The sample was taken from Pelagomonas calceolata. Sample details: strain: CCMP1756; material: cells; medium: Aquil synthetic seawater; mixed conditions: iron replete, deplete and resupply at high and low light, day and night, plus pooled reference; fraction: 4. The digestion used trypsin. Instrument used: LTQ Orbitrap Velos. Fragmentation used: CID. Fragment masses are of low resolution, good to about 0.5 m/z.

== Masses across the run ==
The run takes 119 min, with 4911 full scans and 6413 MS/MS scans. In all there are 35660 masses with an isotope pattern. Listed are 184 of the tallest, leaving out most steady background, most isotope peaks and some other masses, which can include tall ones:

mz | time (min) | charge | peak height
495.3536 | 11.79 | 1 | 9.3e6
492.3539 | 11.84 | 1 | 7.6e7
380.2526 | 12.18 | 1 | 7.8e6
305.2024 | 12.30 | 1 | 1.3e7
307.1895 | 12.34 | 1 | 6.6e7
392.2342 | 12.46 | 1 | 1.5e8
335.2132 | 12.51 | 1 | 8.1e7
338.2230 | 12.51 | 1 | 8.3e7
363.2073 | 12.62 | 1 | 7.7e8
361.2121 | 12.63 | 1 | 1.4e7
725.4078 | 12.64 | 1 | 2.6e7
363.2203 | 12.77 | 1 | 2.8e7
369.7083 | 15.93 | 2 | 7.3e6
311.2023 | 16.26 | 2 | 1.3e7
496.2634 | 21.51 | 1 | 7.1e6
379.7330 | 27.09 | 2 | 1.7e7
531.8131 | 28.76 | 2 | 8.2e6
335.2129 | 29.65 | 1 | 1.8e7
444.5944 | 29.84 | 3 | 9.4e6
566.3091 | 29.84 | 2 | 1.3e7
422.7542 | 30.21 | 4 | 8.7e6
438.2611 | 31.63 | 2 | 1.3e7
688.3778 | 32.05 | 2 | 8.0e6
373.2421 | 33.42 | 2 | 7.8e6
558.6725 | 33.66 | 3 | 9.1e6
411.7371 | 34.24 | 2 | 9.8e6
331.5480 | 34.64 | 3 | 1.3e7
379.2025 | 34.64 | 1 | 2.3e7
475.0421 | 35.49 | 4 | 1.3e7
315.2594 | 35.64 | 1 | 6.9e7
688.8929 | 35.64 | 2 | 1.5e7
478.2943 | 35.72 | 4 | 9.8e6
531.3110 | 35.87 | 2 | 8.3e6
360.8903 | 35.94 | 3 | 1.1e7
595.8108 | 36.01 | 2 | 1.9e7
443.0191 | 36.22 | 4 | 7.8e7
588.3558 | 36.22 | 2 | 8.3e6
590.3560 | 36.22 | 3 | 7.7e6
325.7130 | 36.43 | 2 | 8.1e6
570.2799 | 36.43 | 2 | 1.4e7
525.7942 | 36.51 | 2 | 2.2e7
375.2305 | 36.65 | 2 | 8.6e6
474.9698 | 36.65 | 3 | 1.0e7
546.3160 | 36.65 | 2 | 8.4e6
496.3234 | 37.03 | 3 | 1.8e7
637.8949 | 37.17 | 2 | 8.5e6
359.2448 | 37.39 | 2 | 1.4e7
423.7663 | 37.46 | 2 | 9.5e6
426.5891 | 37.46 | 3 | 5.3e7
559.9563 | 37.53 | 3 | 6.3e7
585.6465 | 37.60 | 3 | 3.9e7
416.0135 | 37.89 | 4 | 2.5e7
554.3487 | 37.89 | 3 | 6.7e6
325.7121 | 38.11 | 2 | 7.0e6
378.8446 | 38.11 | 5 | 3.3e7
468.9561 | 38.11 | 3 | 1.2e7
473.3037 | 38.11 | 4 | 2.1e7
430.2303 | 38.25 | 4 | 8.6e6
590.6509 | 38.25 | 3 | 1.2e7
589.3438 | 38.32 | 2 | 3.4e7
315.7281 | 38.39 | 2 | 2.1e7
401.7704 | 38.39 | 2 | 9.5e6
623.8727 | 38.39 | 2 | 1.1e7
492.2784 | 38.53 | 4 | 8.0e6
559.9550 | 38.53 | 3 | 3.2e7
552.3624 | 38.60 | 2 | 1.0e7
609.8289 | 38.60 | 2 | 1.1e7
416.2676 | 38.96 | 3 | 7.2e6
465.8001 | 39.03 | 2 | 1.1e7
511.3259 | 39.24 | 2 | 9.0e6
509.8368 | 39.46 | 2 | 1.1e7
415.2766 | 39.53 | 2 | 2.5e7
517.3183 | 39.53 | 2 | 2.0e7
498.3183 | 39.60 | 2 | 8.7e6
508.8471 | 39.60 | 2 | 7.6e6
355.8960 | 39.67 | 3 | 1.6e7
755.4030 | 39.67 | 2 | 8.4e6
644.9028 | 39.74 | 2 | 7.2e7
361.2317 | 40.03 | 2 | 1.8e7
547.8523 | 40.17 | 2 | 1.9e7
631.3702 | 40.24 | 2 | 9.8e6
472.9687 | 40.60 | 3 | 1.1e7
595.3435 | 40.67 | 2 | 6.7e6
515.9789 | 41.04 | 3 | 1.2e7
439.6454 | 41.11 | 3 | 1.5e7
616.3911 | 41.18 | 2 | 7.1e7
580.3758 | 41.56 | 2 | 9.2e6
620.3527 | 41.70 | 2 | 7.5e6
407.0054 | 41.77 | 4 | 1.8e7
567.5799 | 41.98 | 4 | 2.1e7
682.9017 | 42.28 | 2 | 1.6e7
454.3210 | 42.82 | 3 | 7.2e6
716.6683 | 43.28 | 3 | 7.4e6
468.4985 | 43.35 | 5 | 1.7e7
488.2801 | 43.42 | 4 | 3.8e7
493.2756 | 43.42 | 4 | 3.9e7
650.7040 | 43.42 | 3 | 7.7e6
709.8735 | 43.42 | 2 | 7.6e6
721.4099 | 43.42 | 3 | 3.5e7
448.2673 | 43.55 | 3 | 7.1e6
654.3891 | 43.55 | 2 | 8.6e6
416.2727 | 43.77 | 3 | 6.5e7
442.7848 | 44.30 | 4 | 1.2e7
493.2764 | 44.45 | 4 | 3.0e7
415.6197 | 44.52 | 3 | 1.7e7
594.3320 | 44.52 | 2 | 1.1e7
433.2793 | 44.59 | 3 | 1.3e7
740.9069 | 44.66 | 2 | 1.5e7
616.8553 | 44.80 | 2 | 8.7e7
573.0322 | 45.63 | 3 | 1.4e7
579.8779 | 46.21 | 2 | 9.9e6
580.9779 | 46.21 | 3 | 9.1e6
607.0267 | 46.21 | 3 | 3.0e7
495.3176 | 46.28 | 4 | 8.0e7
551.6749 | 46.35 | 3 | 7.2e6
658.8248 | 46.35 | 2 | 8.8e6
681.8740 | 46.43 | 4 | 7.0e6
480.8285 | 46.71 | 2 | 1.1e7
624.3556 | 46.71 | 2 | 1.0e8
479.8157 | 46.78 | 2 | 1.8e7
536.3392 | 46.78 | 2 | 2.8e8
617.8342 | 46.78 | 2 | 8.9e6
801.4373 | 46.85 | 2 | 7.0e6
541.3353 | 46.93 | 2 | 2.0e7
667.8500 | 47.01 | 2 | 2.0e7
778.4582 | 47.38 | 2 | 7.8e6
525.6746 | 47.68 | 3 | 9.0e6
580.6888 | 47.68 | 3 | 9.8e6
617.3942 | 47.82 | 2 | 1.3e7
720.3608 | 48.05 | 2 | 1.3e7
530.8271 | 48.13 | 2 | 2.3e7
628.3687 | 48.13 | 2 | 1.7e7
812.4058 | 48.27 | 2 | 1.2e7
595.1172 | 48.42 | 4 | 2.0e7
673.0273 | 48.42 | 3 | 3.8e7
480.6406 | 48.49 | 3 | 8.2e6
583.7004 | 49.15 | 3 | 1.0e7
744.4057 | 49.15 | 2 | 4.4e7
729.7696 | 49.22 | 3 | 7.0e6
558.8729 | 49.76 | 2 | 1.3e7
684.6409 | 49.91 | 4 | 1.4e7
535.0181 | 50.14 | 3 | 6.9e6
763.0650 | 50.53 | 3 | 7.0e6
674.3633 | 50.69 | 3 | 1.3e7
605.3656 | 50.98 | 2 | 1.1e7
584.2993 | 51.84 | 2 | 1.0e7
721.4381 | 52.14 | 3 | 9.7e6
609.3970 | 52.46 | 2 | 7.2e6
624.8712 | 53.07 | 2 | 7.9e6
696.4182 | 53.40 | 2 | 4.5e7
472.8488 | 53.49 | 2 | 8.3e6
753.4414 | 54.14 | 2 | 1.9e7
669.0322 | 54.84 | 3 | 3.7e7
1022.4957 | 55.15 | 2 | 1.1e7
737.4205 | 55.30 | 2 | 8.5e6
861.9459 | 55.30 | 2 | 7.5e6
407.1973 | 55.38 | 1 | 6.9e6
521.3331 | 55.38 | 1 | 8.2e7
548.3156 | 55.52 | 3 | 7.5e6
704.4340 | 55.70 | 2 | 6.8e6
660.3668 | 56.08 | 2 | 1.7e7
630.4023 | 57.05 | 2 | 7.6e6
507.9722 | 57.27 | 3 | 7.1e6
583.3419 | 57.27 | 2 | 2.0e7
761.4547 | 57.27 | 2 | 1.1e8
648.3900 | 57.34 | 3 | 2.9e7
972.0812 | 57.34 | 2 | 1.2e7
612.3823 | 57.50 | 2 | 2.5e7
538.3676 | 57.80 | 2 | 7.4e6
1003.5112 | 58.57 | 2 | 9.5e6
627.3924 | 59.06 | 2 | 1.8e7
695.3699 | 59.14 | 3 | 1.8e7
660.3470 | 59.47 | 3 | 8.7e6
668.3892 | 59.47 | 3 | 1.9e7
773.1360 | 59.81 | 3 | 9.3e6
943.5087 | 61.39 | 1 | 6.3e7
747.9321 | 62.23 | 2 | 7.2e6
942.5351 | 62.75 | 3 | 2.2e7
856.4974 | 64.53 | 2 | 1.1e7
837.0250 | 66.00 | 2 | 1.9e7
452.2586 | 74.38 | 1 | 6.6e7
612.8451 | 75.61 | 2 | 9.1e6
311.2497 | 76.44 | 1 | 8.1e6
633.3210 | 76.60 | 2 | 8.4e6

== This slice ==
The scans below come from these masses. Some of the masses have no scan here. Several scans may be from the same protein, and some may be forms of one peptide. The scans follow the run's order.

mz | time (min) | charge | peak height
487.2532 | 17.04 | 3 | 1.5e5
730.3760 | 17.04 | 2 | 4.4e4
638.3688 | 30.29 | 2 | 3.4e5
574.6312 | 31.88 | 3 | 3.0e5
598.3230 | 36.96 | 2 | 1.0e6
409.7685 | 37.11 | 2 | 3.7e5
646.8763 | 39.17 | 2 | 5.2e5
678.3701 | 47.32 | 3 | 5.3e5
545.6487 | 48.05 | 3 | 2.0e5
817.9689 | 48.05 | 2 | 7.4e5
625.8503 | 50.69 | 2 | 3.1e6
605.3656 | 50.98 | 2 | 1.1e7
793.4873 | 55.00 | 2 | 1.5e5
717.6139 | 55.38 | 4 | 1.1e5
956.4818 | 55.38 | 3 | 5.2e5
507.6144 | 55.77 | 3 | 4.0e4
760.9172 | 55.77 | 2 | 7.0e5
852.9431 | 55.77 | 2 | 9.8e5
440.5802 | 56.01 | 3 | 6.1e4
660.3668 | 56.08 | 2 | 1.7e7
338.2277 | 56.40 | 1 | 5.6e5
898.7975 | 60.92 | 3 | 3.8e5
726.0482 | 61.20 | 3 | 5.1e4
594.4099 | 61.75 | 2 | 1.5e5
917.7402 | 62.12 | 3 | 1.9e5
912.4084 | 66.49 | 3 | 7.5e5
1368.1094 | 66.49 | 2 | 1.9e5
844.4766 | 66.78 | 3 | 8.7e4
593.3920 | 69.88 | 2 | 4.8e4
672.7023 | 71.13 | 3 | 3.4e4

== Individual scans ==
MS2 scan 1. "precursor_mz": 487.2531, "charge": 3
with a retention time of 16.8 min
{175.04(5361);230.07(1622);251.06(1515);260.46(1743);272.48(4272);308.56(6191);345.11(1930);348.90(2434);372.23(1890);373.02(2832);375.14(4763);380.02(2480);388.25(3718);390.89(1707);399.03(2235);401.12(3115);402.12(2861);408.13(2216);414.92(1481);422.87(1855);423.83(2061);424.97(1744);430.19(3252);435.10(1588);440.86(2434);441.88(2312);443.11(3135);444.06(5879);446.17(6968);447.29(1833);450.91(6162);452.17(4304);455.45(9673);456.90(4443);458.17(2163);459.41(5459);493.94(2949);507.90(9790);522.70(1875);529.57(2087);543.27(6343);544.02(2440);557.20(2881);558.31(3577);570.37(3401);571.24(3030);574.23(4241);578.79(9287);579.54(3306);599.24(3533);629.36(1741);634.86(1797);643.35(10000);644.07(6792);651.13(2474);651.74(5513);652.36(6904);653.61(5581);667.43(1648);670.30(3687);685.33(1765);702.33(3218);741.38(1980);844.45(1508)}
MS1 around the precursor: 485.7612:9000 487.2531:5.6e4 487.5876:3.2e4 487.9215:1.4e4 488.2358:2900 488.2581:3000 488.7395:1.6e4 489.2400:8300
Assignment: [+229.1629]-DRDAAQQAAER [99%]
Assigned peaks: y(1) at 175.04 | b(2)++ at 251.06 | b(1) at 345.11 | y(3) at 375.14 | b(5)++ at 380.02 | y(8)++ at 422.87 | b(6)++ at 444.06 | y(4) at 446.17 | y(4) 13C at 447.29 | b(7)++ at 507.90 | b(8)++ at 543.27 | y(10)++ at 558.31 | y(5) at 574.23 | b(9)++ at 578.79 | b(10)++ at 643.35 | y(6) at 702.33 | y(8) at 844.45

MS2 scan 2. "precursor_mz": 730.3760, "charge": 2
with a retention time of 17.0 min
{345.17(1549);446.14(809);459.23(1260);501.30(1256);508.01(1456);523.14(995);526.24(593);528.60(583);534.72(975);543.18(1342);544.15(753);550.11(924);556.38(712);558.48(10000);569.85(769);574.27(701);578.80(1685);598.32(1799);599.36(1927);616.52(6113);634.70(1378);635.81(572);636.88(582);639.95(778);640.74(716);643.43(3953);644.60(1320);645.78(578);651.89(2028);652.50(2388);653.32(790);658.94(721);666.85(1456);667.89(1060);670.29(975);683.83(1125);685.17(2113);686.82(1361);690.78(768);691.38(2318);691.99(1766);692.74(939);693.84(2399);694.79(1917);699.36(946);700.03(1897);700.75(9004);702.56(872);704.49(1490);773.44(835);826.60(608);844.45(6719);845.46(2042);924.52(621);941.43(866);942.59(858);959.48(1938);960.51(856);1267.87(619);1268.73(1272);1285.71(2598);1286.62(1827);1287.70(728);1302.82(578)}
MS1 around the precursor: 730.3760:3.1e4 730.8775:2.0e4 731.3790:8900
Same neutral mass as scan 1, at another charge and at about the same time. The peaks in common include that scan's b(1), b(7)++, b(9)++, b(10)++, y(4), y(5), y(8) and y(10)++.
Assignment: [+229.1629]-DRDAAQQAAER [99%]
Assigned peaks: b(1) at 345.17 | y(4) at 446.14 | b(2) at 501.30 | b(7)++ at 508.01 | y(5)-H2O at 556.38 | y(10)++ at 558.48 | y(5) at 574.27 | b(9)++ at 578.80 | b(3)-H2O at 598.32 | b(3)-NH3 at 599.36 | b(3) at 616.52 | b(10)++ at 643.43 | b(4)-NH3 at 670.29 | y(7) at 773.44 | y(8) at 844.45 | y(8) 13C at 845.46 | y(9)-H2O at 941.43 | y(9) at 959.48 | y(9) 13C at 960.51 | b(10) at 1285.71 | b(10) 13C at 1286.62

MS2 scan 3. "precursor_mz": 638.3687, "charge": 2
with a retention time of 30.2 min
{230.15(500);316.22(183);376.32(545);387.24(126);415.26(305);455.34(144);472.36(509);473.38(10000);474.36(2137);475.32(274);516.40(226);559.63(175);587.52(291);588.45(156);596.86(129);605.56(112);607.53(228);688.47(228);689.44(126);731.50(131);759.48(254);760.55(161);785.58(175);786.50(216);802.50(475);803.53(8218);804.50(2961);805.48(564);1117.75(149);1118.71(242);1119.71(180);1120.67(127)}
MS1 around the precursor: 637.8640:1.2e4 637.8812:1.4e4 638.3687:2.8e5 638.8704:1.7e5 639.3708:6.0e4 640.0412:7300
Assignment: [+229.1629]-GQTATDPK[+229.1629] [99%]
Assigned peaks: y(1) at 376.32 | b(2) at 415.26 | y(2) at 473.38 | y(2) 13C at 474.36 | b(3) at 516.40 | b(4) at 587.52 | b(5) at 688.47 | b(6)-NH3 at 786.50 | b(6) at 803.53 | b(6) 13C at 804.50

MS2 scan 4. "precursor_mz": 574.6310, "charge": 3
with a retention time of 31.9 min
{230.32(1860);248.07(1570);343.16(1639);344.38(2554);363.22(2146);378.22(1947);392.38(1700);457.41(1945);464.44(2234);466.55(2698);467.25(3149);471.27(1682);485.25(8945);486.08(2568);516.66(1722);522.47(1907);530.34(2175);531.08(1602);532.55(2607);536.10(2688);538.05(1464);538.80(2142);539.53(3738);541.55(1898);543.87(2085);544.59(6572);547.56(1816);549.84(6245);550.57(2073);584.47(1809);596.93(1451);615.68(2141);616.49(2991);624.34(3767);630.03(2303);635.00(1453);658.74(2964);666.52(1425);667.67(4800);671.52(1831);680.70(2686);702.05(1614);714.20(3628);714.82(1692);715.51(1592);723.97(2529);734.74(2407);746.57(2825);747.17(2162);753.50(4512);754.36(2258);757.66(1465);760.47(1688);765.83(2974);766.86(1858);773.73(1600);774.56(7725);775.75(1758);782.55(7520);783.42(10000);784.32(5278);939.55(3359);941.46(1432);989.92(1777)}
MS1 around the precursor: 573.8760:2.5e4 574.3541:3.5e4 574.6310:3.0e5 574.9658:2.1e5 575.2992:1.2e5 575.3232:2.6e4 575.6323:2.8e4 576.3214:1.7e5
Assignment: [+229.1629]-IRGQVGEEC[+57.0215]TSTR [99%]
Assigned peaks: b(1) or b(4)++ at 343.16 | y(3) at 363.22 | b(5)++ at 392.38 | y(4) at 464.44 | b(7)++ at 485.25 | b(8)++ at 549.84 | y(5) at 624.34 | b(9)++ at 630.03 | b(4)-H2O at 666.52 | b(10)++ at 680.70 | b(11)++ at 723.97 | y(6) at 753.50 | y(6) 13C at 754.36 | b(12)++ at 774.56 | b(5) at 783.42 | b(5) 13C at 784.32 | y(8) at 939.55

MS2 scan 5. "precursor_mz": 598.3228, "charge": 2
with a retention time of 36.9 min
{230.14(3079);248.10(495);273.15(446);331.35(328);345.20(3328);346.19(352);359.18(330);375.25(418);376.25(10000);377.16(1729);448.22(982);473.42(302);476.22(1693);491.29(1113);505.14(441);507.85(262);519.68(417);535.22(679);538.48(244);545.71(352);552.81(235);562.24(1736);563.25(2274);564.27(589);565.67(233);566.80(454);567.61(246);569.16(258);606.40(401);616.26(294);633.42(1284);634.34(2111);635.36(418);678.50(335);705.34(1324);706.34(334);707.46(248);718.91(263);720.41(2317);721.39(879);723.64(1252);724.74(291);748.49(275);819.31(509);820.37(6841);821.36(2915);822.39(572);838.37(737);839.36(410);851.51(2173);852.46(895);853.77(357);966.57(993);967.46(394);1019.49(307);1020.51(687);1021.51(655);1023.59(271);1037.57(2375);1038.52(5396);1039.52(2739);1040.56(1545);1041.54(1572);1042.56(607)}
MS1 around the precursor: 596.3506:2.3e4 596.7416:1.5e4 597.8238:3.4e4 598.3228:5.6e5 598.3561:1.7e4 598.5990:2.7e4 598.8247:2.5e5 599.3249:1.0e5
Assignment: [+229.1629]-DMSAADK[+229.1629] [99%]
Assigned peaks: b(1) at 345.20 | y(1)-NH3 at 359.18 | y(1) at 376.25 | y(1) 13C at 377.16 | a(2) at 448.22 | b(2) at 476.22 | y(2) at 491.29 | a(3) at 535.22 | y(3) at 562.24 | b(3) at 563.25 | b(3) 13C at 564.27 | y(4) at 633.42 | b(4) at 634.34 | b(4) 13C at 635.36 | b(5) at 705.34 | b(5) 13C at 706.34 | y(5) at 720.41 | y(5) 13C at 721.39 | b(6) at 820.37 | b(6) 13C at 821.36 | y(6) at 851.51 | y(6) 13C at 852.46

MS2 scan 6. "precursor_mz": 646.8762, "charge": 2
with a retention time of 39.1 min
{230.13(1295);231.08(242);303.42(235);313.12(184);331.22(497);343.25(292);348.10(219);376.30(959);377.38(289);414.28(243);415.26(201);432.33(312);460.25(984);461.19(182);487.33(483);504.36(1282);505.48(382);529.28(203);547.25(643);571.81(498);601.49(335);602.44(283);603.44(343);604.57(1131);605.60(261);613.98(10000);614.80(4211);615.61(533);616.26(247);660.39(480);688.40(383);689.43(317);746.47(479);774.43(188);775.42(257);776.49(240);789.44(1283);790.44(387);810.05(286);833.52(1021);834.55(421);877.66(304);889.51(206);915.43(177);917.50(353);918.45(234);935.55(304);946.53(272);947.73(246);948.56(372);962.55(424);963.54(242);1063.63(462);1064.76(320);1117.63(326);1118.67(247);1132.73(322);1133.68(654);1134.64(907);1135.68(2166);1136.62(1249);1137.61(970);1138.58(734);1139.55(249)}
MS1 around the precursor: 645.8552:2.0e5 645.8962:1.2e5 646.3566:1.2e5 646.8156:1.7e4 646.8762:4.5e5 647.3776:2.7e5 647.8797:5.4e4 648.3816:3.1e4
Assignment: [+229.1629]-TESLEQK[+229.1629] [99%]
Assigned peaks: b(1) at 331.22 | y(1) at 376.30 | y(1) 13C at 377.38 | a(2) at 432.33 | b(2) at 460.25 | b(2) 13C at 461.19 | y(2)-NH3 at 487.33 | y(2) at 504.36 | y(2) 13C at 505.48 | b(3)-H2O at 529.28 | b(3) at 547.25 | b(4) at 660.39 | y(4) at 746.47 | b(5) at 789.44 | b(5) 13C at 790.44 | y(5) at 833.52 | y(5) 13C at 834.55 | a(6) at 889.51 | b(6) at 917.50 | b(6) 13C at 918.45 | y(6) at 962.55 | y(6) 13C at 963.54

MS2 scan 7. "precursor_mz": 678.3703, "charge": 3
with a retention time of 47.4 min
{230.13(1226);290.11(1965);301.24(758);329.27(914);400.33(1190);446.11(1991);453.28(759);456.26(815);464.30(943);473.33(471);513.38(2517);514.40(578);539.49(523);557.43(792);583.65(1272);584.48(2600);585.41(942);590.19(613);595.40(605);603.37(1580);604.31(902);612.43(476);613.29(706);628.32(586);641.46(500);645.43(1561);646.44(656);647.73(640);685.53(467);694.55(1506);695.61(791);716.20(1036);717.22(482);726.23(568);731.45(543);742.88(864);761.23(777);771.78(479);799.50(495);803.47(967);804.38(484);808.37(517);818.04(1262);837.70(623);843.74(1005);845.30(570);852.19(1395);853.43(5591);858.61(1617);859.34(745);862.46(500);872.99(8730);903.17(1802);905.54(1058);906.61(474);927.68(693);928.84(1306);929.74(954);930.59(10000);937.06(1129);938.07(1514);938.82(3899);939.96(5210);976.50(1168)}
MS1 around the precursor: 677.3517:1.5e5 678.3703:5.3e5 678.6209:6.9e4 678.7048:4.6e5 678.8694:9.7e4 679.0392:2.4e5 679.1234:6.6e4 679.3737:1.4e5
Assignment: [+229.1629]-VALATNQLAYRPSEDR [95%]
Assigned peaks: y(2) at 290.11 | a(1) at 301.24 | b(1) at 329.27 | b(2) at 400.33 | b(3) at 513.38 | b(3) 13C at 514.40 | b(4) at 584.48 | b(4) 13C at 585.41 | y(5) at 603.37 | b(5) at 685.53 | b(11)++ at 716.20 | b(6) at 799.50 | y(15)++ at 853.43 | y(7)-NH3 at 905.54 | y(7)-NH3 13C at 906.61 | b(7) at 927.68 | y(8)-NH3 at 976.50

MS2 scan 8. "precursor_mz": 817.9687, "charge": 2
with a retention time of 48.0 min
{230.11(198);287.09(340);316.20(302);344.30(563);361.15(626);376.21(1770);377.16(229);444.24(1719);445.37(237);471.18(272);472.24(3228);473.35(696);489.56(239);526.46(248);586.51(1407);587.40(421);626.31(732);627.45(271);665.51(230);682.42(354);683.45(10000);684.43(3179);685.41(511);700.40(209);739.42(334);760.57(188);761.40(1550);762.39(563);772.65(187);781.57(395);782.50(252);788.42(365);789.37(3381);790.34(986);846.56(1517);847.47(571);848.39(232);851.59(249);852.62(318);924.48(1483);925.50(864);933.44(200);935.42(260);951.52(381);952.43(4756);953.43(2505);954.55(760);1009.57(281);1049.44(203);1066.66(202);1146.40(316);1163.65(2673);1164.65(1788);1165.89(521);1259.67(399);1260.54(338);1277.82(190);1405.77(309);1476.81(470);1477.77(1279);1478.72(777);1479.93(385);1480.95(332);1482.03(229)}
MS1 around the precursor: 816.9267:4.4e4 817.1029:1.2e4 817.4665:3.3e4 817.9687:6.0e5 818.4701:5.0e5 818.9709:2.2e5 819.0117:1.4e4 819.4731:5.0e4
Assignment: [+229.1629]-GGQPGYYPPIK[+229.1629] [99%]
Assigned peaks: b(1) at 287.09 | a(2) at 316.20 | b(2) at 344.30 | y(1) at 376.21 | y(1) 13C at 377.16 | a(3) at 444.24 | b(3) at 472.24 | b(3) 13C at 473.35 | y(3) at 586.51 | y(3) 13C at 587.40 | b(5) at 626.31 | b(5) 13C at 627.45 | y(4)-H2O at 665.51 | y(4) at 683.45 | y(4) 13C at 684.43 | a(6) at 761.40 | b(6) at 789.37 | b(6) 13C at 790.34 | y(5) at 846.56 | y(5) 13C at 847.47 | a(7) at 924.48 | b(7)-NH3 at 935.42 | b(7) at 952.43 | b(7) 13C at 953.43 | y(6) at 1009.57 | b(8) at 1049.44 | y(7) at 1066.66 | y(8) at 1163.65 | y(8) 13C at 1164.65 | b(10) at 1259.67 | b(10) 13C at 1260.54

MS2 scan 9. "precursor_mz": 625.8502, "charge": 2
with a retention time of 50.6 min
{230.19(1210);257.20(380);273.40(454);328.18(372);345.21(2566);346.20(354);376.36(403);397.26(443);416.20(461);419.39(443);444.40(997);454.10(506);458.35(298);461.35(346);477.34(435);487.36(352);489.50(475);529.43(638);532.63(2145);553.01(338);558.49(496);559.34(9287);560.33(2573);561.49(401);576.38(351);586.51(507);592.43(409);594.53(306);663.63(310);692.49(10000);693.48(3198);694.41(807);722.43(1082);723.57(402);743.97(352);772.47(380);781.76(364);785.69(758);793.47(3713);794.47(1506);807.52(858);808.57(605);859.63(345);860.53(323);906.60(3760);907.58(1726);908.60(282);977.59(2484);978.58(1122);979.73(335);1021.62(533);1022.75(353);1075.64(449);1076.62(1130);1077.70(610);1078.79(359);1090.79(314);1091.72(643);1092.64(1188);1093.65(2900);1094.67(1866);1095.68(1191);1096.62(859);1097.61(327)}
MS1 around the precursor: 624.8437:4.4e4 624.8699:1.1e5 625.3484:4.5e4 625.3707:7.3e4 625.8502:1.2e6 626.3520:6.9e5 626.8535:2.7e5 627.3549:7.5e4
Assignment: [+229.1629]-DVDYALAVR [99%]
Assigned peaks: y(2)-NH3 at 257.20 | y(3)-NH3 at 328.18 | y(3) or b(1) at 345.21 | b(2) at 444.40 | y(4) at 458.35 | y(5) at 529.43 | b(3) at 559.34 | b(3) 13C at 560.33 | y(6) at 692.49 | y(6) 13C at 693.48 | b(4) at 722.43 | b(4) 13C at 723.57 | b(5) at 793.47 | b(5) 13C at 794.47 | y(7) at 807.52 | y(8) at 906.60 | y(8) 13C at 907.58 | b(7) at 977.59 | b(7) 13C at 978.58 | b(8) at 1076.62 | b(8) 13C at 1077.70

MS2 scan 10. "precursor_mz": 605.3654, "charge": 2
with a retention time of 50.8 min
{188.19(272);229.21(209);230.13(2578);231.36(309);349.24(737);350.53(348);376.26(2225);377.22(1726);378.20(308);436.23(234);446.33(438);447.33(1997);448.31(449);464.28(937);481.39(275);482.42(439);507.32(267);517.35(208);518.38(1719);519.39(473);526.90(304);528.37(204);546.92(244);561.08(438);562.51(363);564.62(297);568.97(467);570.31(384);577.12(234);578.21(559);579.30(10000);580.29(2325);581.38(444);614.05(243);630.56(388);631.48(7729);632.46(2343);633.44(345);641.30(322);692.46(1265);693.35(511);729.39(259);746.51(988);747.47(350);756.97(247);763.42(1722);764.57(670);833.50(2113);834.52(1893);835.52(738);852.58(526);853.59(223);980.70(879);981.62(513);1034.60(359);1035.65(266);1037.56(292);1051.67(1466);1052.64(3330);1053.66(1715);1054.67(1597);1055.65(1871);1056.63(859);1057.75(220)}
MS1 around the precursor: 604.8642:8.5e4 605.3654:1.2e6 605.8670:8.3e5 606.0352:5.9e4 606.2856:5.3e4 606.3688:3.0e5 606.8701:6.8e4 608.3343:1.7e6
Assignment: [+229.1629]-FSDLAAK[+229.1629] [99%]
Assigned peaks: a(1) at 349.24 | y(1) at 376.26 | b(1) at 377.22 | b(1) 13C at 378.20 | a(2) at 436.23 | b(2)-H2O at 446.33 | y(2) at 447.33 | y(2) 13C at 448.31 | b(2) at 464.28 | y(3) at 518.38 | y(3) 13C at 519.39 | b(3) at 579.30 | b(3) 13C at 580.29 | y(4) at 631.48 | y(4) 13C at 632.46 | b(4) at 692.46 | b(4) 13C at 693.35 | y(5)-NH3 at 729.39 | y(5) at 746.51 | y(5) 13C at 747.47 | b(5) at 763.42 | b(5) 13C at 764.57 | y(6) at 833.50

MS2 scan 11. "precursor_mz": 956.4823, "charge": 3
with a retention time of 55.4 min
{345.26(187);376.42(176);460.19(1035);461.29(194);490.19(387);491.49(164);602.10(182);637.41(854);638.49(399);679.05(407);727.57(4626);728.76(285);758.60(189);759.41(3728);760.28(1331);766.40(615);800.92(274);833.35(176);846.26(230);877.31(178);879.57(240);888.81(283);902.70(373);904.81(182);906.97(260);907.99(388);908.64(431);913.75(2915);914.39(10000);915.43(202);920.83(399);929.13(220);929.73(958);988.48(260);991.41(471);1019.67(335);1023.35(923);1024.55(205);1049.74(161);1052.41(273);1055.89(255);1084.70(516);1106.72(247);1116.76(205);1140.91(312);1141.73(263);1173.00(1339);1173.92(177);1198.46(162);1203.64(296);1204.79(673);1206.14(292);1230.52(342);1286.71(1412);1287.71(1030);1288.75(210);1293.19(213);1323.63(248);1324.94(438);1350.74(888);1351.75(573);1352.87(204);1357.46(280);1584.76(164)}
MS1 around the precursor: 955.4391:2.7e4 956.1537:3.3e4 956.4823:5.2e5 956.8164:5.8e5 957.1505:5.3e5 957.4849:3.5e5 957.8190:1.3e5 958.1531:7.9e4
Assignment: [+229.1629]-DDGLETRPM[+15.9949]AADM[+15.9949]PGIGLEFGGK[+229.1629] [99%]
Assigned peaks: b(1) at 345.26 | b(2) at 460.19 | b(2) 13C at 461.29 | y(3) at 490.19 | y(4) at 637.41 | y(4) 13C at 638.49 | b(12)++ or b(5) at 759.41 | y(5) at 766.40 | y(6) at 879.57 | a(7) at 988.48 | y(9) at 1106.72 | y(10) at 1203.64 | y(21)++ at 1204.79 | y(11) at 1350.74 | y(11) 13C at 1351.75

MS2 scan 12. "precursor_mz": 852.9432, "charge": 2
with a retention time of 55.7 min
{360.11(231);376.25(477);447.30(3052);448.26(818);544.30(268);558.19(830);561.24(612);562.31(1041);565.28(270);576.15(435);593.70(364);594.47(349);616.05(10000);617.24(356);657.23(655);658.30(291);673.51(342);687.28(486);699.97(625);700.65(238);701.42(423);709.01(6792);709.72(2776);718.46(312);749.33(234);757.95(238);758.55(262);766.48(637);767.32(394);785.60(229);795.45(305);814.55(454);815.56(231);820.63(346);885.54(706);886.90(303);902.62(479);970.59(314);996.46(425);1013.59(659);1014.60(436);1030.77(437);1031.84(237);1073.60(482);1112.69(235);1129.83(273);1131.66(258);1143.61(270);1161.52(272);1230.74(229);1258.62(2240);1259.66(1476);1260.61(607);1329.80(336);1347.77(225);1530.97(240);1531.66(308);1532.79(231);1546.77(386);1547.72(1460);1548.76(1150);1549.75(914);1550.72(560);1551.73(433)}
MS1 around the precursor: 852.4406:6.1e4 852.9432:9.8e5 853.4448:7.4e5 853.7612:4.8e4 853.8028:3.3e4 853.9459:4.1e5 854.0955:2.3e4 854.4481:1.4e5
Assignment: [+42.0106]-MDADTVQALRDAK[+229.1629] [99%]
Assigned peaks: b(3) at 360.11 | y(1) at 376.25 | y(2) at 447.30 | y(2) 13C at 448.26 | y(3)-H2O at 544.30 | b(5)-H2O at 558.19 | y(3) at 562.31 | b(5) at 576.15 | y(9)++ at 616.05 | b(6)-H2O at 657.23 | b(6)-H2O 13C at 658.30 | y(10)++ at 673.51 | y(4)-NH3 at 701.42 | y(11)++ at 709.01 | y(4) at 718.46 | y(12)++ at 766.48 | y(5)-NH3 at 814.55 | y(5)-NH3 13C at 815.56 | y(6)-NH3 at 885.54 | y(6) at 902.62 | y(7)-NH3 at 1013.59 | y(7)-NH3 13C at 1014.60 | y(8)-NH3 at 1112.69 | b(10) at 1143.61 | y(9) at 1230.74 | b(11) at 1258.62 | b(11) 13C at 1259.66

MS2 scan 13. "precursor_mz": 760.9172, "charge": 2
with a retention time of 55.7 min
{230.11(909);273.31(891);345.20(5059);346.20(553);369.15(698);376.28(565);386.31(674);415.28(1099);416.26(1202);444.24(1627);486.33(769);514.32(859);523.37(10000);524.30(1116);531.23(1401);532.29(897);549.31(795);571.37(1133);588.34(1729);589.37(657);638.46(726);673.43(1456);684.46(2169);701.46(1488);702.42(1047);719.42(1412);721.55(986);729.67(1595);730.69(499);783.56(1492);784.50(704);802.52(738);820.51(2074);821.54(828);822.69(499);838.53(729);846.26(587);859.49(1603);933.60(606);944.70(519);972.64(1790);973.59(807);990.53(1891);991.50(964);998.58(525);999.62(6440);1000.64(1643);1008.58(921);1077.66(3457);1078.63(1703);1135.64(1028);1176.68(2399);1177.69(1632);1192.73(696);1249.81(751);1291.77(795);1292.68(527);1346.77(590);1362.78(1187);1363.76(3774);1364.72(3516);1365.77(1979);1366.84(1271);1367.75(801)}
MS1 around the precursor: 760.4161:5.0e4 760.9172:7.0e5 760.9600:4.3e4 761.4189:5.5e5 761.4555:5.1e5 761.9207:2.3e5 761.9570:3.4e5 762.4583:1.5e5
Assignment: [+229.1629]-DVSGLTGLYGGPR [99%]
Assigned peaks: b(1) at 345.20 | y(4)-NH3 at 369.15 | y(4) at 386.31 | a(2) at 416.26 | b(2) at 444.24 | b(3)-NH3 at 514.32 | b(3) at 531.23 | y(5) at 549.31 | b(4)-NH3 at 571.37 | b(4) at 588.34 | b(4) 13C at 589.37 | a(5) at 673.43 | b(5) at 701.46 | y(7) at 719.42 | b(6) at 802.52 | y(8) at 820.51 | y(8) 13C at 821.54 | b(7) at 859.49 | y(9) at 933.60 | b(8) at 972.64 | b(8) 13C at 973.59 | y(10) at 990.53 | y(10) 13C at 991.50 | y(11) at 1077.66 | y(11) 13C at 1078.63 | b(9) at 1135.64 | y(12) at 1176.68 | y(12) 13C at 1177.69 | b(10) at 1192.73 | b(11) at 1249.81 | b(12) at 1346.77

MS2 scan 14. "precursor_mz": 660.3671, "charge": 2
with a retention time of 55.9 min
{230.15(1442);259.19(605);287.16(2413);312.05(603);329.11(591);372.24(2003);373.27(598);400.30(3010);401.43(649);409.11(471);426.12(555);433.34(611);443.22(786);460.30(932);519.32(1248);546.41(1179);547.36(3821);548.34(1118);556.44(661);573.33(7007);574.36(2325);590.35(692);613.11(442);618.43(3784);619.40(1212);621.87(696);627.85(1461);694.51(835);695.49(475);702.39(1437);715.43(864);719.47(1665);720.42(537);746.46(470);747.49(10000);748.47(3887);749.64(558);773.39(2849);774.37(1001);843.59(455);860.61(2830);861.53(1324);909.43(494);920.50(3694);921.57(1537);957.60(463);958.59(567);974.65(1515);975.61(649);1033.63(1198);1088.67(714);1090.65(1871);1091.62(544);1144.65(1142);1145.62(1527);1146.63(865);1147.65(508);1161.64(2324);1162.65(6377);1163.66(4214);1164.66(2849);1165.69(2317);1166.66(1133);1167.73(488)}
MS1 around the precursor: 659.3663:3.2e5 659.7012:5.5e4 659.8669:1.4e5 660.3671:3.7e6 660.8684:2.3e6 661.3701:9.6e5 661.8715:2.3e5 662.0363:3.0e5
Assignment: [+229.1629]-GLFAEINNGR [99%]
Assigned peaks: a(1) at 259.19 | b(1) or y(5)++ at 287.16 | y(3)-NH3 at 329.11 | a(2) at 372.24 | b(2) at 400.30 | b(2) 13C at 401.43 | y(4)-NH3 at 443.22 | y(4) at 460.30 | a(3) at 519.32 | b(3) at 547.36 | b(3) 13C at 548.34 | y(5)-NH3 at 556.44 | y(5) at 573.33 | y(5) 13C at 574.36 | a(4) at 590.35 | b(4) at 618.43 | b(4) 13C at 619.40 | y(6) at 702.39 | a(5) at 719.47 | b(5) at 747.49 | b(5) 13C at 748.47 | y(7) at 773.39 | y(7) 13C at 774.37 | b(6) at 860.61 | b(6) 13C at 861.53 | y(8) at 920.50 | y(8) 13C at 921.57 | b(7)-NH3 at 957.60 | b(7) at 974.65 | b(7) 13C at 975.61 | y(9) at 1033.63 | b(8) at 1088.67 | b(9) at 1145.62 | b(9) 13C at 1146.63

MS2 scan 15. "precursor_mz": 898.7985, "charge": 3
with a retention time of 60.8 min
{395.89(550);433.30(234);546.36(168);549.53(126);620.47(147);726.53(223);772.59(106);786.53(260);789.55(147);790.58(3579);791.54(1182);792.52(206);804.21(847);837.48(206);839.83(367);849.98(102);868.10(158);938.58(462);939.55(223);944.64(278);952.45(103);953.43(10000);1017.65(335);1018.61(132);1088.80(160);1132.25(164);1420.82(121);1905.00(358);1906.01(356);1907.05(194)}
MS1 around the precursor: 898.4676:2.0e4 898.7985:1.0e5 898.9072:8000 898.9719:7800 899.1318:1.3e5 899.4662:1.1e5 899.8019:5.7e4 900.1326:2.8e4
Assignment: [+229.1629]-GYVAGC[+57.0215]TPQEQWANIPM[+15.9949]IGK[+229.1629] [99%]
Assigned peaks: y(5)++ at 395.89 | y(2) at 433.30 | b(4) at 620.47 | y(5) at 790.58 | y(5) 13C at 791.54 | b(12)++ at 804.21 | b(6) at 837.48 | b(13)++ at 839.83 | b(7) at 938.58 | b(7) 13C at 939.55 | b(15)++ at 953.43 | y(7) at 1017.65 | y(7) 13C at 1018.61 | y(8) at 1088.80 | b(11) at 1420.82 | b(15) at 1905.00 | b(15) 13C at 1906.01

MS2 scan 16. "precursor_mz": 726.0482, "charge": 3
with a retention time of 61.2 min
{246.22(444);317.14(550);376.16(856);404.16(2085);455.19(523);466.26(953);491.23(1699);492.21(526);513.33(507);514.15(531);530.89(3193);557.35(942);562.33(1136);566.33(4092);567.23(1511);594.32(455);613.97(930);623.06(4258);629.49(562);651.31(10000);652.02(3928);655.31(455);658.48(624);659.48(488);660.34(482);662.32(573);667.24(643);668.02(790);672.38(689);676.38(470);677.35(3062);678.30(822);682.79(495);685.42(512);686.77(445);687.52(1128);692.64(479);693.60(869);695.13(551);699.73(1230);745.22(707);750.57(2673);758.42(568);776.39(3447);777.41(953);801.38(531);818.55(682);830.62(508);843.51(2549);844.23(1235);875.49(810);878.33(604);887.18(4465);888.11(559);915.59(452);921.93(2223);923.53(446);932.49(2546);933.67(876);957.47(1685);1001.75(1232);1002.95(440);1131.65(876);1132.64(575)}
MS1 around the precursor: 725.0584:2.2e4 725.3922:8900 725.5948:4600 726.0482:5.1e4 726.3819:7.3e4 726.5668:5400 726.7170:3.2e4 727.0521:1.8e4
Assignment: [+229.1629]-TIDGSDIEALGVVDASSAAR [99%]
Assigned peaks: y(3) at 317.14 | y(4) at 404.16 | y(5) at 491.23 | y(5) 13C at 492.21 | b(8)++ at 530.89 | y(6) at 562.33 | b(9)++ at 566.33 | b(10)-H2O++ at 613.97 | b(10)++ at 623.06 | b(11)++ at 651.31 | y(7) at 677.35 | y(7) 13C at 678.30 | b(5)-H2O at 685.42 | b(13)++ at 750.57 | y(8)-H2O at 758.42 | y(8) at 776.39 | y(8) 13C at 777.41 | b(6) at 818.55 | b(15)++ at 843.51 | y(9) at 875.49 | b(16)++ at 887.18 | b(17)-H2O++ or b(17)-NH3++ at 921.93 | y(19)++ at 923.53 | y(10) at 932.49 | y(10) 13C at 933.67 | b(18)-H2O++ or b(18)-NH3++ at 957.47 | b(19)++ at 1001.75 | b(9) at 1131.65 | b(9) 13C at 1132.64

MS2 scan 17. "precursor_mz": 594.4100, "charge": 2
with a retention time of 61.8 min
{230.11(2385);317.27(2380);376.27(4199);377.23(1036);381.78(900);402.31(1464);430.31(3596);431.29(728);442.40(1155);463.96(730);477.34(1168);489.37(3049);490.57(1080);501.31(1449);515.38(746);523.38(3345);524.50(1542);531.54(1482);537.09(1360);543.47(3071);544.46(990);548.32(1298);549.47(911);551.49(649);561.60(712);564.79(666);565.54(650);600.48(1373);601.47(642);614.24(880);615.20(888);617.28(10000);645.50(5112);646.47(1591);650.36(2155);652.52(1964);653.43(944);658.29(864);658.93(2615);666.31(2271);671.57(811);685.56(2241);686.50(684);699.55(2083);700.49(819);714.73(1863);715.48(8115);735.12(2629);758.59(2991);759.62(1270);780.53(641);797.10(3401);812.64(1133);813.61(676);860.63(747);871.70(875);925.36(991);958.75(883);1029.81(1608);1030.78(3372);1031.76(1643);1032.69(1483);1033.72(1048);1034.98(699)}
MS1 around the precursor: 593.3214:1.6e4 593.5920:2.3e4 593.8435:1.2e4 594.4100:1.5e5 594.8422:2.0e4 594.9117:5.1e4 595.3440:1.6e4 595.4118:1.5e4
Assignment: [+229.1629]-SILGVLK[+229.1629] [95%]
Assigned peaks: b(1) at 317.27 | y(1) at 376.27 | y(1) 13C at 377.23 | a(2) at 402.31 | b(2) at 430.31 | b(2) 13C at 431.29 | y(2) at 489.37 | y(2) 13C at 490.57 | a(3) at 515.38 | b(3) at 543.47 | b(3) 13C at 544.46 | b(4) at 600.48 | b(4) 13C at 601.47 | y(4) at 645.50 | y(4) 13C at 646.47 | b(5) at 699.55 | b(5) 13C at 700.49 | y(5) at 758.59 | y(5) 13C at 759.62 | b(6) at 812.64 | b(6) 13C at 813.61 | y(6) at 871.70

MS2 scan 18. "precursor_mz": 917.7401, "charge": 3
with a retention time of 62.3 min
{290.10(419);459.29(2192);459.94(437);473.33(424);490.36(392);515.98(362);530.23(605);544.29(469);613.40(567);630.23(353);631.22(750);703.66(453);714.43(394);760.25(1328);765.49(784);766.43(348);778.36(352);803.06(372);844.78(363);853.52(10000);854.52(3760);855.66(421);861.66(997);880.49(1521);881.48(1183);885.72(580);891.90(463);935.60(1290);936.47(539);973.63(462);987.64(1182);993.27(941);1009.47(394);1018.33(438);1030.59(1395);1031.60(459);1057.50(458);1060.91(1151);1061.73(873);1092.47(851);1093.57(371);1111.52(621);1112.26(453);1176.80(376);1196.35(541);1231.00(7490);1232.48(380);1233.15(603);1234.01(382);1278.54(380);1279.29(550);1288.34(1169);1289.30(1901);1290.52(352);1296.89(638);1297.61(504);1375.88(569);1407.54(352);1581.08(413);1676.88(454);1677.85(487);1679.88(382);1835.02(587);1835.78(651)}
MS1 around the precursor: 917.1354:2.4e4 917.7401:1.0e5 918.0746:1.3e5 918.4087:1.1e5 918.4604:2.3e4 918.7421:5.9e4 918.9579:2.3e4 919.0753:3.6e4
Assignment: [+42.0106]-GDADETFENADAGASEVIPM[+15.9949]EAGQIR [90%]
Assigned peaks: y(8)++ at 459.29 | y(4) at 473.33 | y(9)++ at 515.98 | b(5) at 530.23 | y(5) at 544.29 | b(6) at 631.22 | b(7)-H2O at 760.25 | b(7) at 778.36 | b(17)++ at 861.66 | y(19)++ at 987.64 | y(9) at 1030.59 | y(9) 13C at 1031.60 | y(20)++ at 1060.91 | b(10) at 1092.47 | b(10) 13C at 1093.57 | b(24)++ at 1232.48 | b(12) at 1278.54 | b(25)++ at 1289.30

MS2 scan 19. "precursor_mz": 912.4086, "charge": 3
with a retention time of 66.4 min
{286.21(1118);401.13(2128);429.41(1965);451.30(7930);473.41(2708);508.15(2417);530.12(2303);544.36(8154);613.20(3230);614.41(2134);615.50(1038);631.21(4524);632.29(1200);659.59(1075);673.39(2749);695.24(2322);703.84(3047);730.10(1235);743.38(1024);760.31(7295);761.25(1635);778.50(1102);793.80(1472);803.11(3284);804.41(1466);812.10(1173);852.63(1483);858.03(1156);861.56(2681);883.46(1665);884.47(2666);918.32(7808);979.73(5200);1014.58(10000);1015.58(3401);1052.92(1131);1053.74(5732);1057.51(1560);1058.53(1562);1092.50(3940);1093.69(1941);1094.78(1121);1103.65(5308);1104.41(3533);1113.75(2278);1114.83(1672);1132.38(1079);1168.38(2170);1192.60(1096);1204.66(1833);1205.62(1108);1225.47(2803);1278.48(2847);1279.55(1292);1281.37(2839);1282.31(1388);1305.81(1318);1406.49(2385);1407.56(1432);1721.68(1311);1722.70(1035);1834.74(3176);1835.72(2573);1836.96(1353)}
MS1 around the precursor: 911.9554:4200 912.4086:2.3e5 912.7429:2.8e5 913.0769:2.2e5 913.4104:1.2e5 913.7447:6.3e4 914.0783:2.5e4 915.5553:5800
Relative to scan 18, this peptide measures about 15.99 Da lighter. Shared peaks include scan 18's b(5), b(6), b(10), b(12), b(17)++, y(4) and y(5). Shifted by that mass, divided by the ion's charge: scan 18's b(25)++ to 1281.37, y(8)++ to 451.30, y(9) to 1014.58, y(19)++ to 979.73, y(20)++ to 1052.92.
Assignment: [+42.0106]-GDADETFENADAGASEVIPMEAGQIR [99%]
Assigned peaks: b(3) at 286.21 | b(4) at 401.13 | y(8)++ at 451.30 | y(4) at 473.41 | b(5) at 530.12 | y(5) at 544.36 | b(6)-H2O at 613.20 | b(6) at 631.21 | b(6) 13C at 632.29 | y(6) at 673.39 | b(14)++ at 703.84 | b(7)-H2O at 760.31 | b(7)-H2O 13C at 761.25 | b(16)-H2O++ at 803.11 | y(7) at 804.41 | b(16)++ at 812.10 | b(17)-H2O++ at 852.63 | y(17)++ at 858.03 | b(17)++ at 861.56 | y(8)-H2O at 883.46 | y(8)-NH3 at 884.47 | b(18)++ at 918.32 | y(19)++ at 979.73 | y(9) at 1014.58 | y(9) 13C at 1015.58 | y(20)++ at 1052.92 | b(10) at 1092.50 | b(10) 13C at 1093.69 | y(21)++ at 1103.65 | y(10) at 1113.75 | y(10) 13C at 1114.83 | b(22)++ at 1132.38 | y(22)++ at 1168.38 | y(23)++ at 1225.47 | b(12) at 1278.48 | b(12) 13C at 1279.55 | b(25)++ at 1281.37 | b(14) at 1406.49 | b(14) 13C at 1407.56 | b(17) at 1721.68 | b(17) 13C at 1722.70 | b(18) at 1834.74 | b(18) 13C at 1835.72

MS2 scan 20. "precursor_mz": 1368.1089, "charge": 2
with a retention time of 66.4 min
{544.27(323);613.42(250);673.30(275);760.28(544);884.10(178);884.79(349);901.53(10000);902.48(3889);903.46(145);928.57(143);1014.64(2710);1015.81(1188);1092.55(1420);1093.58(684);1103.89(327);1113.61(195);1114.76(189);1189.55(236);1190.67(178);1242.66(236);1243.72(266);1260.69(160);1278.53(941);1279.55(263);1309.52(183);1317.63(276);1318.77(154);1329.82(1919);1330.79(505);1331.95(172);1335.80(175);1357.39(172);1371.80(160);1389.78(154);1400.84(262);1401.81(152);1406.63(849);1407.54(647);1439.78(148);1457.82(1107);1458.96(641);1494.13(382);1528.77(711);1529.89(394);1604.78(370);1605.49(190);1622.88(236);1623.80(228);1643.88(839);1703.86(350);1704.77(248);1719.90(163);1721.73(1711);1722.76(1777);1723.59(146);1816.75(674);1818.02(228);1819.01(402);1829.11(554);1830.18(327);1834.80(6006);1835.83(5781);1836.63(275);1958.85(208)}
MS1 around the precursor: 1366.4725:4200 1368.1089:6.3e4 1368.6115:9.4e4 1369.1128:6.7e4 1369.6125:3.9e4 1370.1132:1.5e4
Same neutral mass as scan 19, at another charge and at about the same time. Shared peaks include that scan's b(12), b(14), b(17), b(18), y(5), y(6), y(9) and y(21)++.
Assignment: [+42.0106]-GDADETFENADAGASEVIPMEAGQIR [99%]
Assigned peaks: y(5) at 544.27 | b(6)-H2O at 613.42 | y(6) at 673.30 | b(7)-H2O at 760.28 | y(8) at 901.53 | y(8) 13C at 902.48 | y(9) at 1014.64 | y(9) 13C at 1015.81 | b(10) at 1092.55 | b(10) 13C at 1093.58 | y(21)++ at 1103.89 | b(11)-H2O at 1189.55 | b(11)-H2O 13C at 1190.67 | y(11) at 1242.66 | b(12) at 1278.53 | b(12) 13C at 1279.55 | b(13)-H2O at 1317.63 | b(13)-H2O 13C at 1318.77 | y(12) at 1329.82 | y(12) 13C at 1330.79 | y(13) at 1400.84 | y(13) 13C at 1401.81 | b(14) at 1406.63 | b(14) 13C at 1407.54 | y(14)-H2O at 1439.78 | y(14) at 1457.82 | y(14) 13C at 1458.96 | y(15) at 1528.77 | y(15) 13C at 1529.89 | b(16)-H2O at 1604.78 | y(16) at 1643.88 | b(17)-H2O at 1703.86 | b(17) at 1721.73 | b(17) 13C at 1722.76 | b(18)-H2O at 1816.75 | b(18) at 1834.80 | b(18) 13C at 1835.83

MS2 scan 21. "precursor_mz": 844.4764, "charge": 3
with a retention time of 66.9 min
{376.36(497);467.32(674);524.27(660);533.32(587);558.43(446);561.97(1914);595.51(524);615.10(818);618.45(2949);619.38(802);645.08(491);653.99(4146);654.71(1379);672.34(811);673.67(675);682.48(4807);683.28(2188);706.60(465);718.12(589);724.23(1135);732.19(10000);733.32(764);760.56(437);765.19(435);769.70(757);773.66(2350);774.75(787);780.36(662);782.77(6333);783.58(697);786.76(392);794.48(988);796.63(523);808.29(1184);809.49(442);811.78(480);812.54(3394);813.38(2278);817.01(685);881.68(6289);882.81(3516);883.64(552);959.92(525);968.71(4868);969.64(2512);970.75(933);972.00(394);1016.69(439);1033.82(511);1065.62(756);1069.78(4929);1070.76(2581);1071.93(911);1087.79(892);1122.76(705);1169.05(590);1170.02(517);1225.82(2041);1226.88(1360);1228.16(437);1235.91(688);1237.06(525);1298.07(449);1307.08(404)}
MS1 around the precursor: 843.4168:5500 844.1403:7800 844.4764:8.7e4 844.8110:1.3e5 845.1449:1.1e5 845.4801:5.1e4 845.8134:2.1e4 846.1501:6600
Assignment: [+229.1629]-AGEAGGPAPGAGLAGVTSPAVLAALAR [99%]
Assigned peaks: b(4) at 558.43 | b(12)++ at 561.97 | b(13)++ at 618.45 | b(14)++ at 653.99 | b(6) at 672.34 | b(15)++ at 682.48 | b(16)++ at 732.19 | b(17)-H2O++ at 773.66 | b(17)++ at 782.77 | a(8) at 812.54 | y(9) at 881.68 | y(9) 13C at 882.81 | y(10) at 968.71 | y(10) 13C at 969.64 | b(11) at 1065.62 | y(11) at 1069.78 | y(11) 13C at 1070.76 | y(25)++ at 1087.79 | b(12) at 1122.76 | y(13) at 1225.82 | y(13) 13C at 1226.88 | b(13) at 1235.91 | b(13) 13C at 1237.06

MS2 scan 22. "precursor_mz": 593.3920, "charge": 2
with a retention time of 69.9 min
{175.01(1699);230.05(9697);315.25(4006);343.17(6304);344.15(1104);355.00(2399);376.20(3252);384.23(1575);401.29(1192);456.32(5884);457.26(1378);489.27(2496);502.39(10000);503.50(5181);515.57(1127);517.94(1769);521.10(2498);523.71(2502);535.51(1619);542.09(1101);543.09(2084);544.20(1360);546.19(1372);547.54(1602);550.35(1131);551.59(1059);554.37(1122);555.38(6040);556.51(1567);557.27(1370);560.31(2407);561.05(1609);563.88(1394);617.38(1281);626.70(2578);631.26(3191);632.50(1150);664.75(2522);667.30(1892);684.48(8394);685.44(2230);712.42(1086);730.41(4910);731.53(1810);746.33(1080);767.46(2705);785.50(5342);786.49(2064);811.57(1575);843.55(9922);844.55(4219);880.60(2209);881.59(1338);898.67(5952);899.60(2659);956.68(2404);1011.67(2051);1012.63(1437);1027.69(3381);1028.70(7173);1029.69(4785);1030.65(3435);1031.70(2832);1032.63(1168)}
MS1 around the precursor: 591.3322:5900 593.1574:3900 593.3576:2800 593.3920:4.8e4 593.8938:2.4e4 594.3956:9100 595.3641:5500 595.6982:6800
Assignment: [+229.1629]-ILVETLLR [99%]
Assigned peaks: y(1) at 175.01 | a(1) at 315.25 | b(1) at 343.17 | y(3)-NH3 at 384.23 | y(3) at 401.29 | b(2) at 456.32 | b(2) 13C at 457.26 | y(4) at 502.39 | b(3) at 555.38 | b(3) 13C at 556.51 | y(5) at 631.26 | b(4) at 684.48 | b(4) 13C at 685.44 | y(6)-H2O at 712.42 | y(6) at 730.41 | y(6) 13C at 731.53 | b(5)-H2O at 767.46 | b(5) at 785.50 | b(5) 13C at 786.49 | y(7) at 843.55 | y(7) 13C at 844.55 | b(6)-H2O at 880.60 | b(6)-H2O 13C at 881.59 | b(6) at 898.67 | b(6) 13C at 899.60 | b(7) at 1011.67 | b(7) 13C at 1012.63

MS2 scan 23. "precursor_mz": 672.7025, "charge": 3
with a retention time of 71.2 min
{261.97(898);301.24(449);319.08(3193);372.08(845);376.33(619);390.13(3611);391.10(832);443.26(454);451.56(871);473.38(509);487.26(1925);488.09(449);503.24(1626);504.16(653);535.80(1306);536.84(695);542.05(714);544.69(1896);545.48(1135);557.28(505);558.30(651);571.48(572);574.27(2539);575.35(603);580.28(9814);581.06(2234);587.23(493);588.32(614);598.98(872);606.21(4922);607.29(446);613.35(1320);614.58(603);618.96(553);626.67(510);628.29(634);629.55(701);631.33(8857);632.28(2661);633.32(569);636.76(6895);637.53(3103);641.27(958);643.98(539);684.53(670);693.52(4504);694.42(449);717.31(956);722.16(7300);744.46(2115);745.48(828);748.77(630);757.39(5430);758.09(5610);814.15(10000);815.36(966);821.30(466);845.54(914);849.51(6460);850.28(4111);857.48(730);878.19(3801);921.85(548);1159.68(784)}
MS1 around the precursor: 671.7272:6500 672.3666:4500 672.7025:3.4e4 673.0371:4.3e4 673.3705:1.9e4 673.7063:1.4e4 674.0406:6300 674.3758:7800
Assignment: [+229.1629]-GSLTEQGADALLGALAGSR [99%]
Assigned peaks: y(2) at 261.97 | y(3) at 319.08 | y(4)-H2O at 372.08 | y(4) at 390.13 | y(4) 13C at 391.10 | b(3) at 487.26 | b(3) 13C at 488.09 | y(5) at 503.24 | y(5) 13C at 504.16 | b(9)-H2O++ at 535.80 | b(9)++ at 544.69 | y(6)-NH3 at 557.28 | y(12)++ at 558.30 | y(6) at 574.27 | y(6) 13C at 575.35 | b(10)++ at 580.28 | b(4) at 588.32 | y(7)-H2O at 613.35 | y(7) at 631.33 | y(7) 13C at 632.28 | b(11)++ at 636.76 | y(14)-H2O++ at 641.27 | b(12)++ at 693.52 | b(5) at 717.31 | b(13)++ at 722.16 | y(8) at 744.46 | y(8) 13C at 745.48 | b(14)++ at 757.39 | b(15)++ at 814.15 | b(6) at 845.54 | b(16)++ at 849.51 | y(9) at 857.48 | b(17)++ at 878.19 | b(10) at 1159.68

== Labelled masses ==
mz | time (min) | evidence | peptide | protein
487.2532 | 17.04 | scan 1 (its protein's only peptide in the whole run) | [+229.1629]-DRDAAQQAAER | Glycine zipper domain-containing protein (A0A8J2S2Z1) (rests on one peptide)
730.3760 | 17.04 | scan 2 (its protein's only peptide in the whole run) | [+229.1629]-DRDAAQQAAER | Glycine zipper domain-containing protein (A0A8J2S2Z1) (rests on one peptide)
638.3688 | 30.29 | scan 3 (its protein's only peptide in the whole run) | [+229.1629]-GQTATDPK[+229.1629] | CHORD domain-containing protein (A0A8J2SGV2) (rests on one peptide)
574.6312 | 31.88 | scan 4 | [+229.1629]-IRGQVGEEC[+57.0215]TSTR | Helicase ATP-binding domain-containing protein (A0A7S4A060)
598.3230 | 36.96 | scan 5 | [+229.1629]-DMSAADK[+229.1629] | Uncharacterized protein (A0A8J2X370)
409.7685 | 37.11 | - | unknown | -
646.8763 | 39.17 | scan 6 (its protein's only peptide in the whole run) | [+229.1629]-TESLEQK[+229.1629] | RRM domain-containing protein (A0A6S8RD22) (rests on one peptide)
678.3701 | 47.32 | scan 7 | [+229.1629]-VALATNQLAYRPSEDR | Helicase ATP-binding domain-containing protein (A0A7S4A060)
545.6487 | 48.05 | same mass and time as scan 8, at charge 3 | [+229.1629]-GGQPGYYPPIK[+229.1629] | Uncharacterized protein (A0A8J2X370)
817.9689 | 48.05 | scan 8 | [+229.1629]-GGQPGYYPPIK[+229.1629] | Uncharacterized protein (A0A8J2X370)
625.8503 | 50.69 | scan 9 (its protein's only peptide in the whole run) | [+229.1629]-DVDYALAVR | Uncharacterized protein (A0A8J2SCX6) (rests on one peptide)
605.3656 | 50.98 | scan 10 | [+229.1629]-FSDLAAK[+229.1629] | Uncharacterized protein (A0A7S4E918)
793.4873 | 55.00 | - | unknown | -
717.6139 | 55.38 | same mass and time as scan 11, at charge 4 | [+229.1629]-DDGLETRPM[+15.9949]AADM[+15.9949]PGIGLEFGGK[+229.1629] | Uncharacterized protein (A0A7S4E918)
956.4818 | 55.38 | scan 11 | [+229.1629]-DDGLETRPM[+15.9949]AADM[+15.9949]PGIGLEFGGK[+229.1629] | Uncharacterized protein (A0A7S4E918)
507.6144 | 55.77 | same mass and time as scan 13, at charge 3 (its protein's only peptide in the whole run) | [+229.1629]-DVSGLTGLYGGPR | UTP-monosaccharide-1-phosphate uridylyltransferase (A0A7S4E5G9) (rests on one peptide)
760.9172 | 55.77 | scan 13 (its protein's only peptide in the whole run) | [+229.1629]-DVSGLTGLYGGPR | UTP-monosaccharide-1-phosphate uridylyltransferase (A0A7S4E5G9) (rests on one peptide)
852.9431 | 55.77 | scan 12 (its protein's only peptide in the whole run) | [+42.0106]-MDADTVQALRDAK[+229.1629] | SHOCT domain-containing protein (A0A8J2X1G6) (rests on one peptide)
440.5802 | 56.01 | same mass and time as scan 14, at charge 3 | [+229.1629]-GLFAEINNGR | Uncharacterized protein (A0A8J2X370)
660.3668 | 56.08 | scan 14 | [+229.1629]-GLFAEINNGR | Uncharacterized protein (A0A8J2X370)
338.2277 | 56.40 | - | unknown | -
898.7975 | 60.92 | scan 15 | [+229.1629]-GYVAGC[+57.0215]TPQEQWANIPM[+15.9949]IGK[+229.1629] | Uncharacterized protein (A0A8J2X370)
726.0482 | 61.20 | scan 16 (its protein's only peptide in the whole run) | [+229.1629]-TIDGSDIEALGVVDASSAAR | CBS domain-containing protein (A0A7S4E7M7) (rests on one peptide)
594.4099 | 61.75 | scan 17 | [+229.1629]-SILGVLK[+229.1629] | SEC7 domain-containing protein (A0A7S3ZQR5)
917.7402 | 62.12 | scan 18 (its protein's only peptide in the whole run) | [+42.0106]-GDADETFENADAGASEVIPM[+15.9949]EAGQIR | Eukaryotic translation initiation factor 5A (A0A8J2SNG6) (rests on one peptide)
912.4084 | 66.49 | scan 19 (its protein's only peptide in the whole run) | [+42.0106]-GDADETFENADAGASEVIPMEAGQIR | Eukaryotic translation initiation factor 5A (A0A8J2SNG6) (rests on one peptide)
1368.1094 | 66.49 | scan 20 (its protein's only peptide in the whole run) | [+42.0106]-GDADETFENADAGASEVIPMEAGQIR | Eukaryotic translation initiation factor 5A (A0A8J2SNG6) (rests on one peptide)
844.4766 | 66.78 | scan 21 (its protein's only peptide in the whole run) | [+229.1629]-AGEAGGPAPGAGLAGVTSPAVLAALAR | RRM domain-containing protein (A0A8J2S757) (rests on one peptide)
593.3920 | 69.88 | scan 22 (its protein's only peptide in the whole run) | [+229.1629]-ILVETLLR | Coiled-coil domain-containing protein 40 (A0A8J2STC7) (rests on one peptide)
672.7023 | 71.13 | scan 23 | [+229.1629]-GSLTEQGADALLGALAGSR | SEC7 domain-containing protein (A0A7S3ZQR5)

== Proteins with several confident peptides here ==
- Scans 4 and 7: 2 peptides of Helicase ATP-binding domain-containing protein (PCAL00307_LOCUS15020, A0A7S4A060). These scans cover residues 298-313 and 331-343 of its 1158 residues.
- Scans 5, 8, 14 and 15: 4 peptides of Uncharacterized protein (PECAL_5P16250, A0A8J2X370). These scans cover residues 237-256, 285-295, 318-324 and 327-336 of its 406 residues.
- Scans 10 and 11: 2 peptides of Uncharacterized protein (PCAL00307_LOCUS12915, A0A7S4E918). These scans cover residues 57-79 and 134-140 of its 244 residues.
- Scans 17 and 23: 2 peptides of SEC7 domain-containing protein (PCAL00307_LOCUS6331, A0A7S3ZQR5). These scans cover residues 1226-1232 and 1574-1592 of its 1800 residues.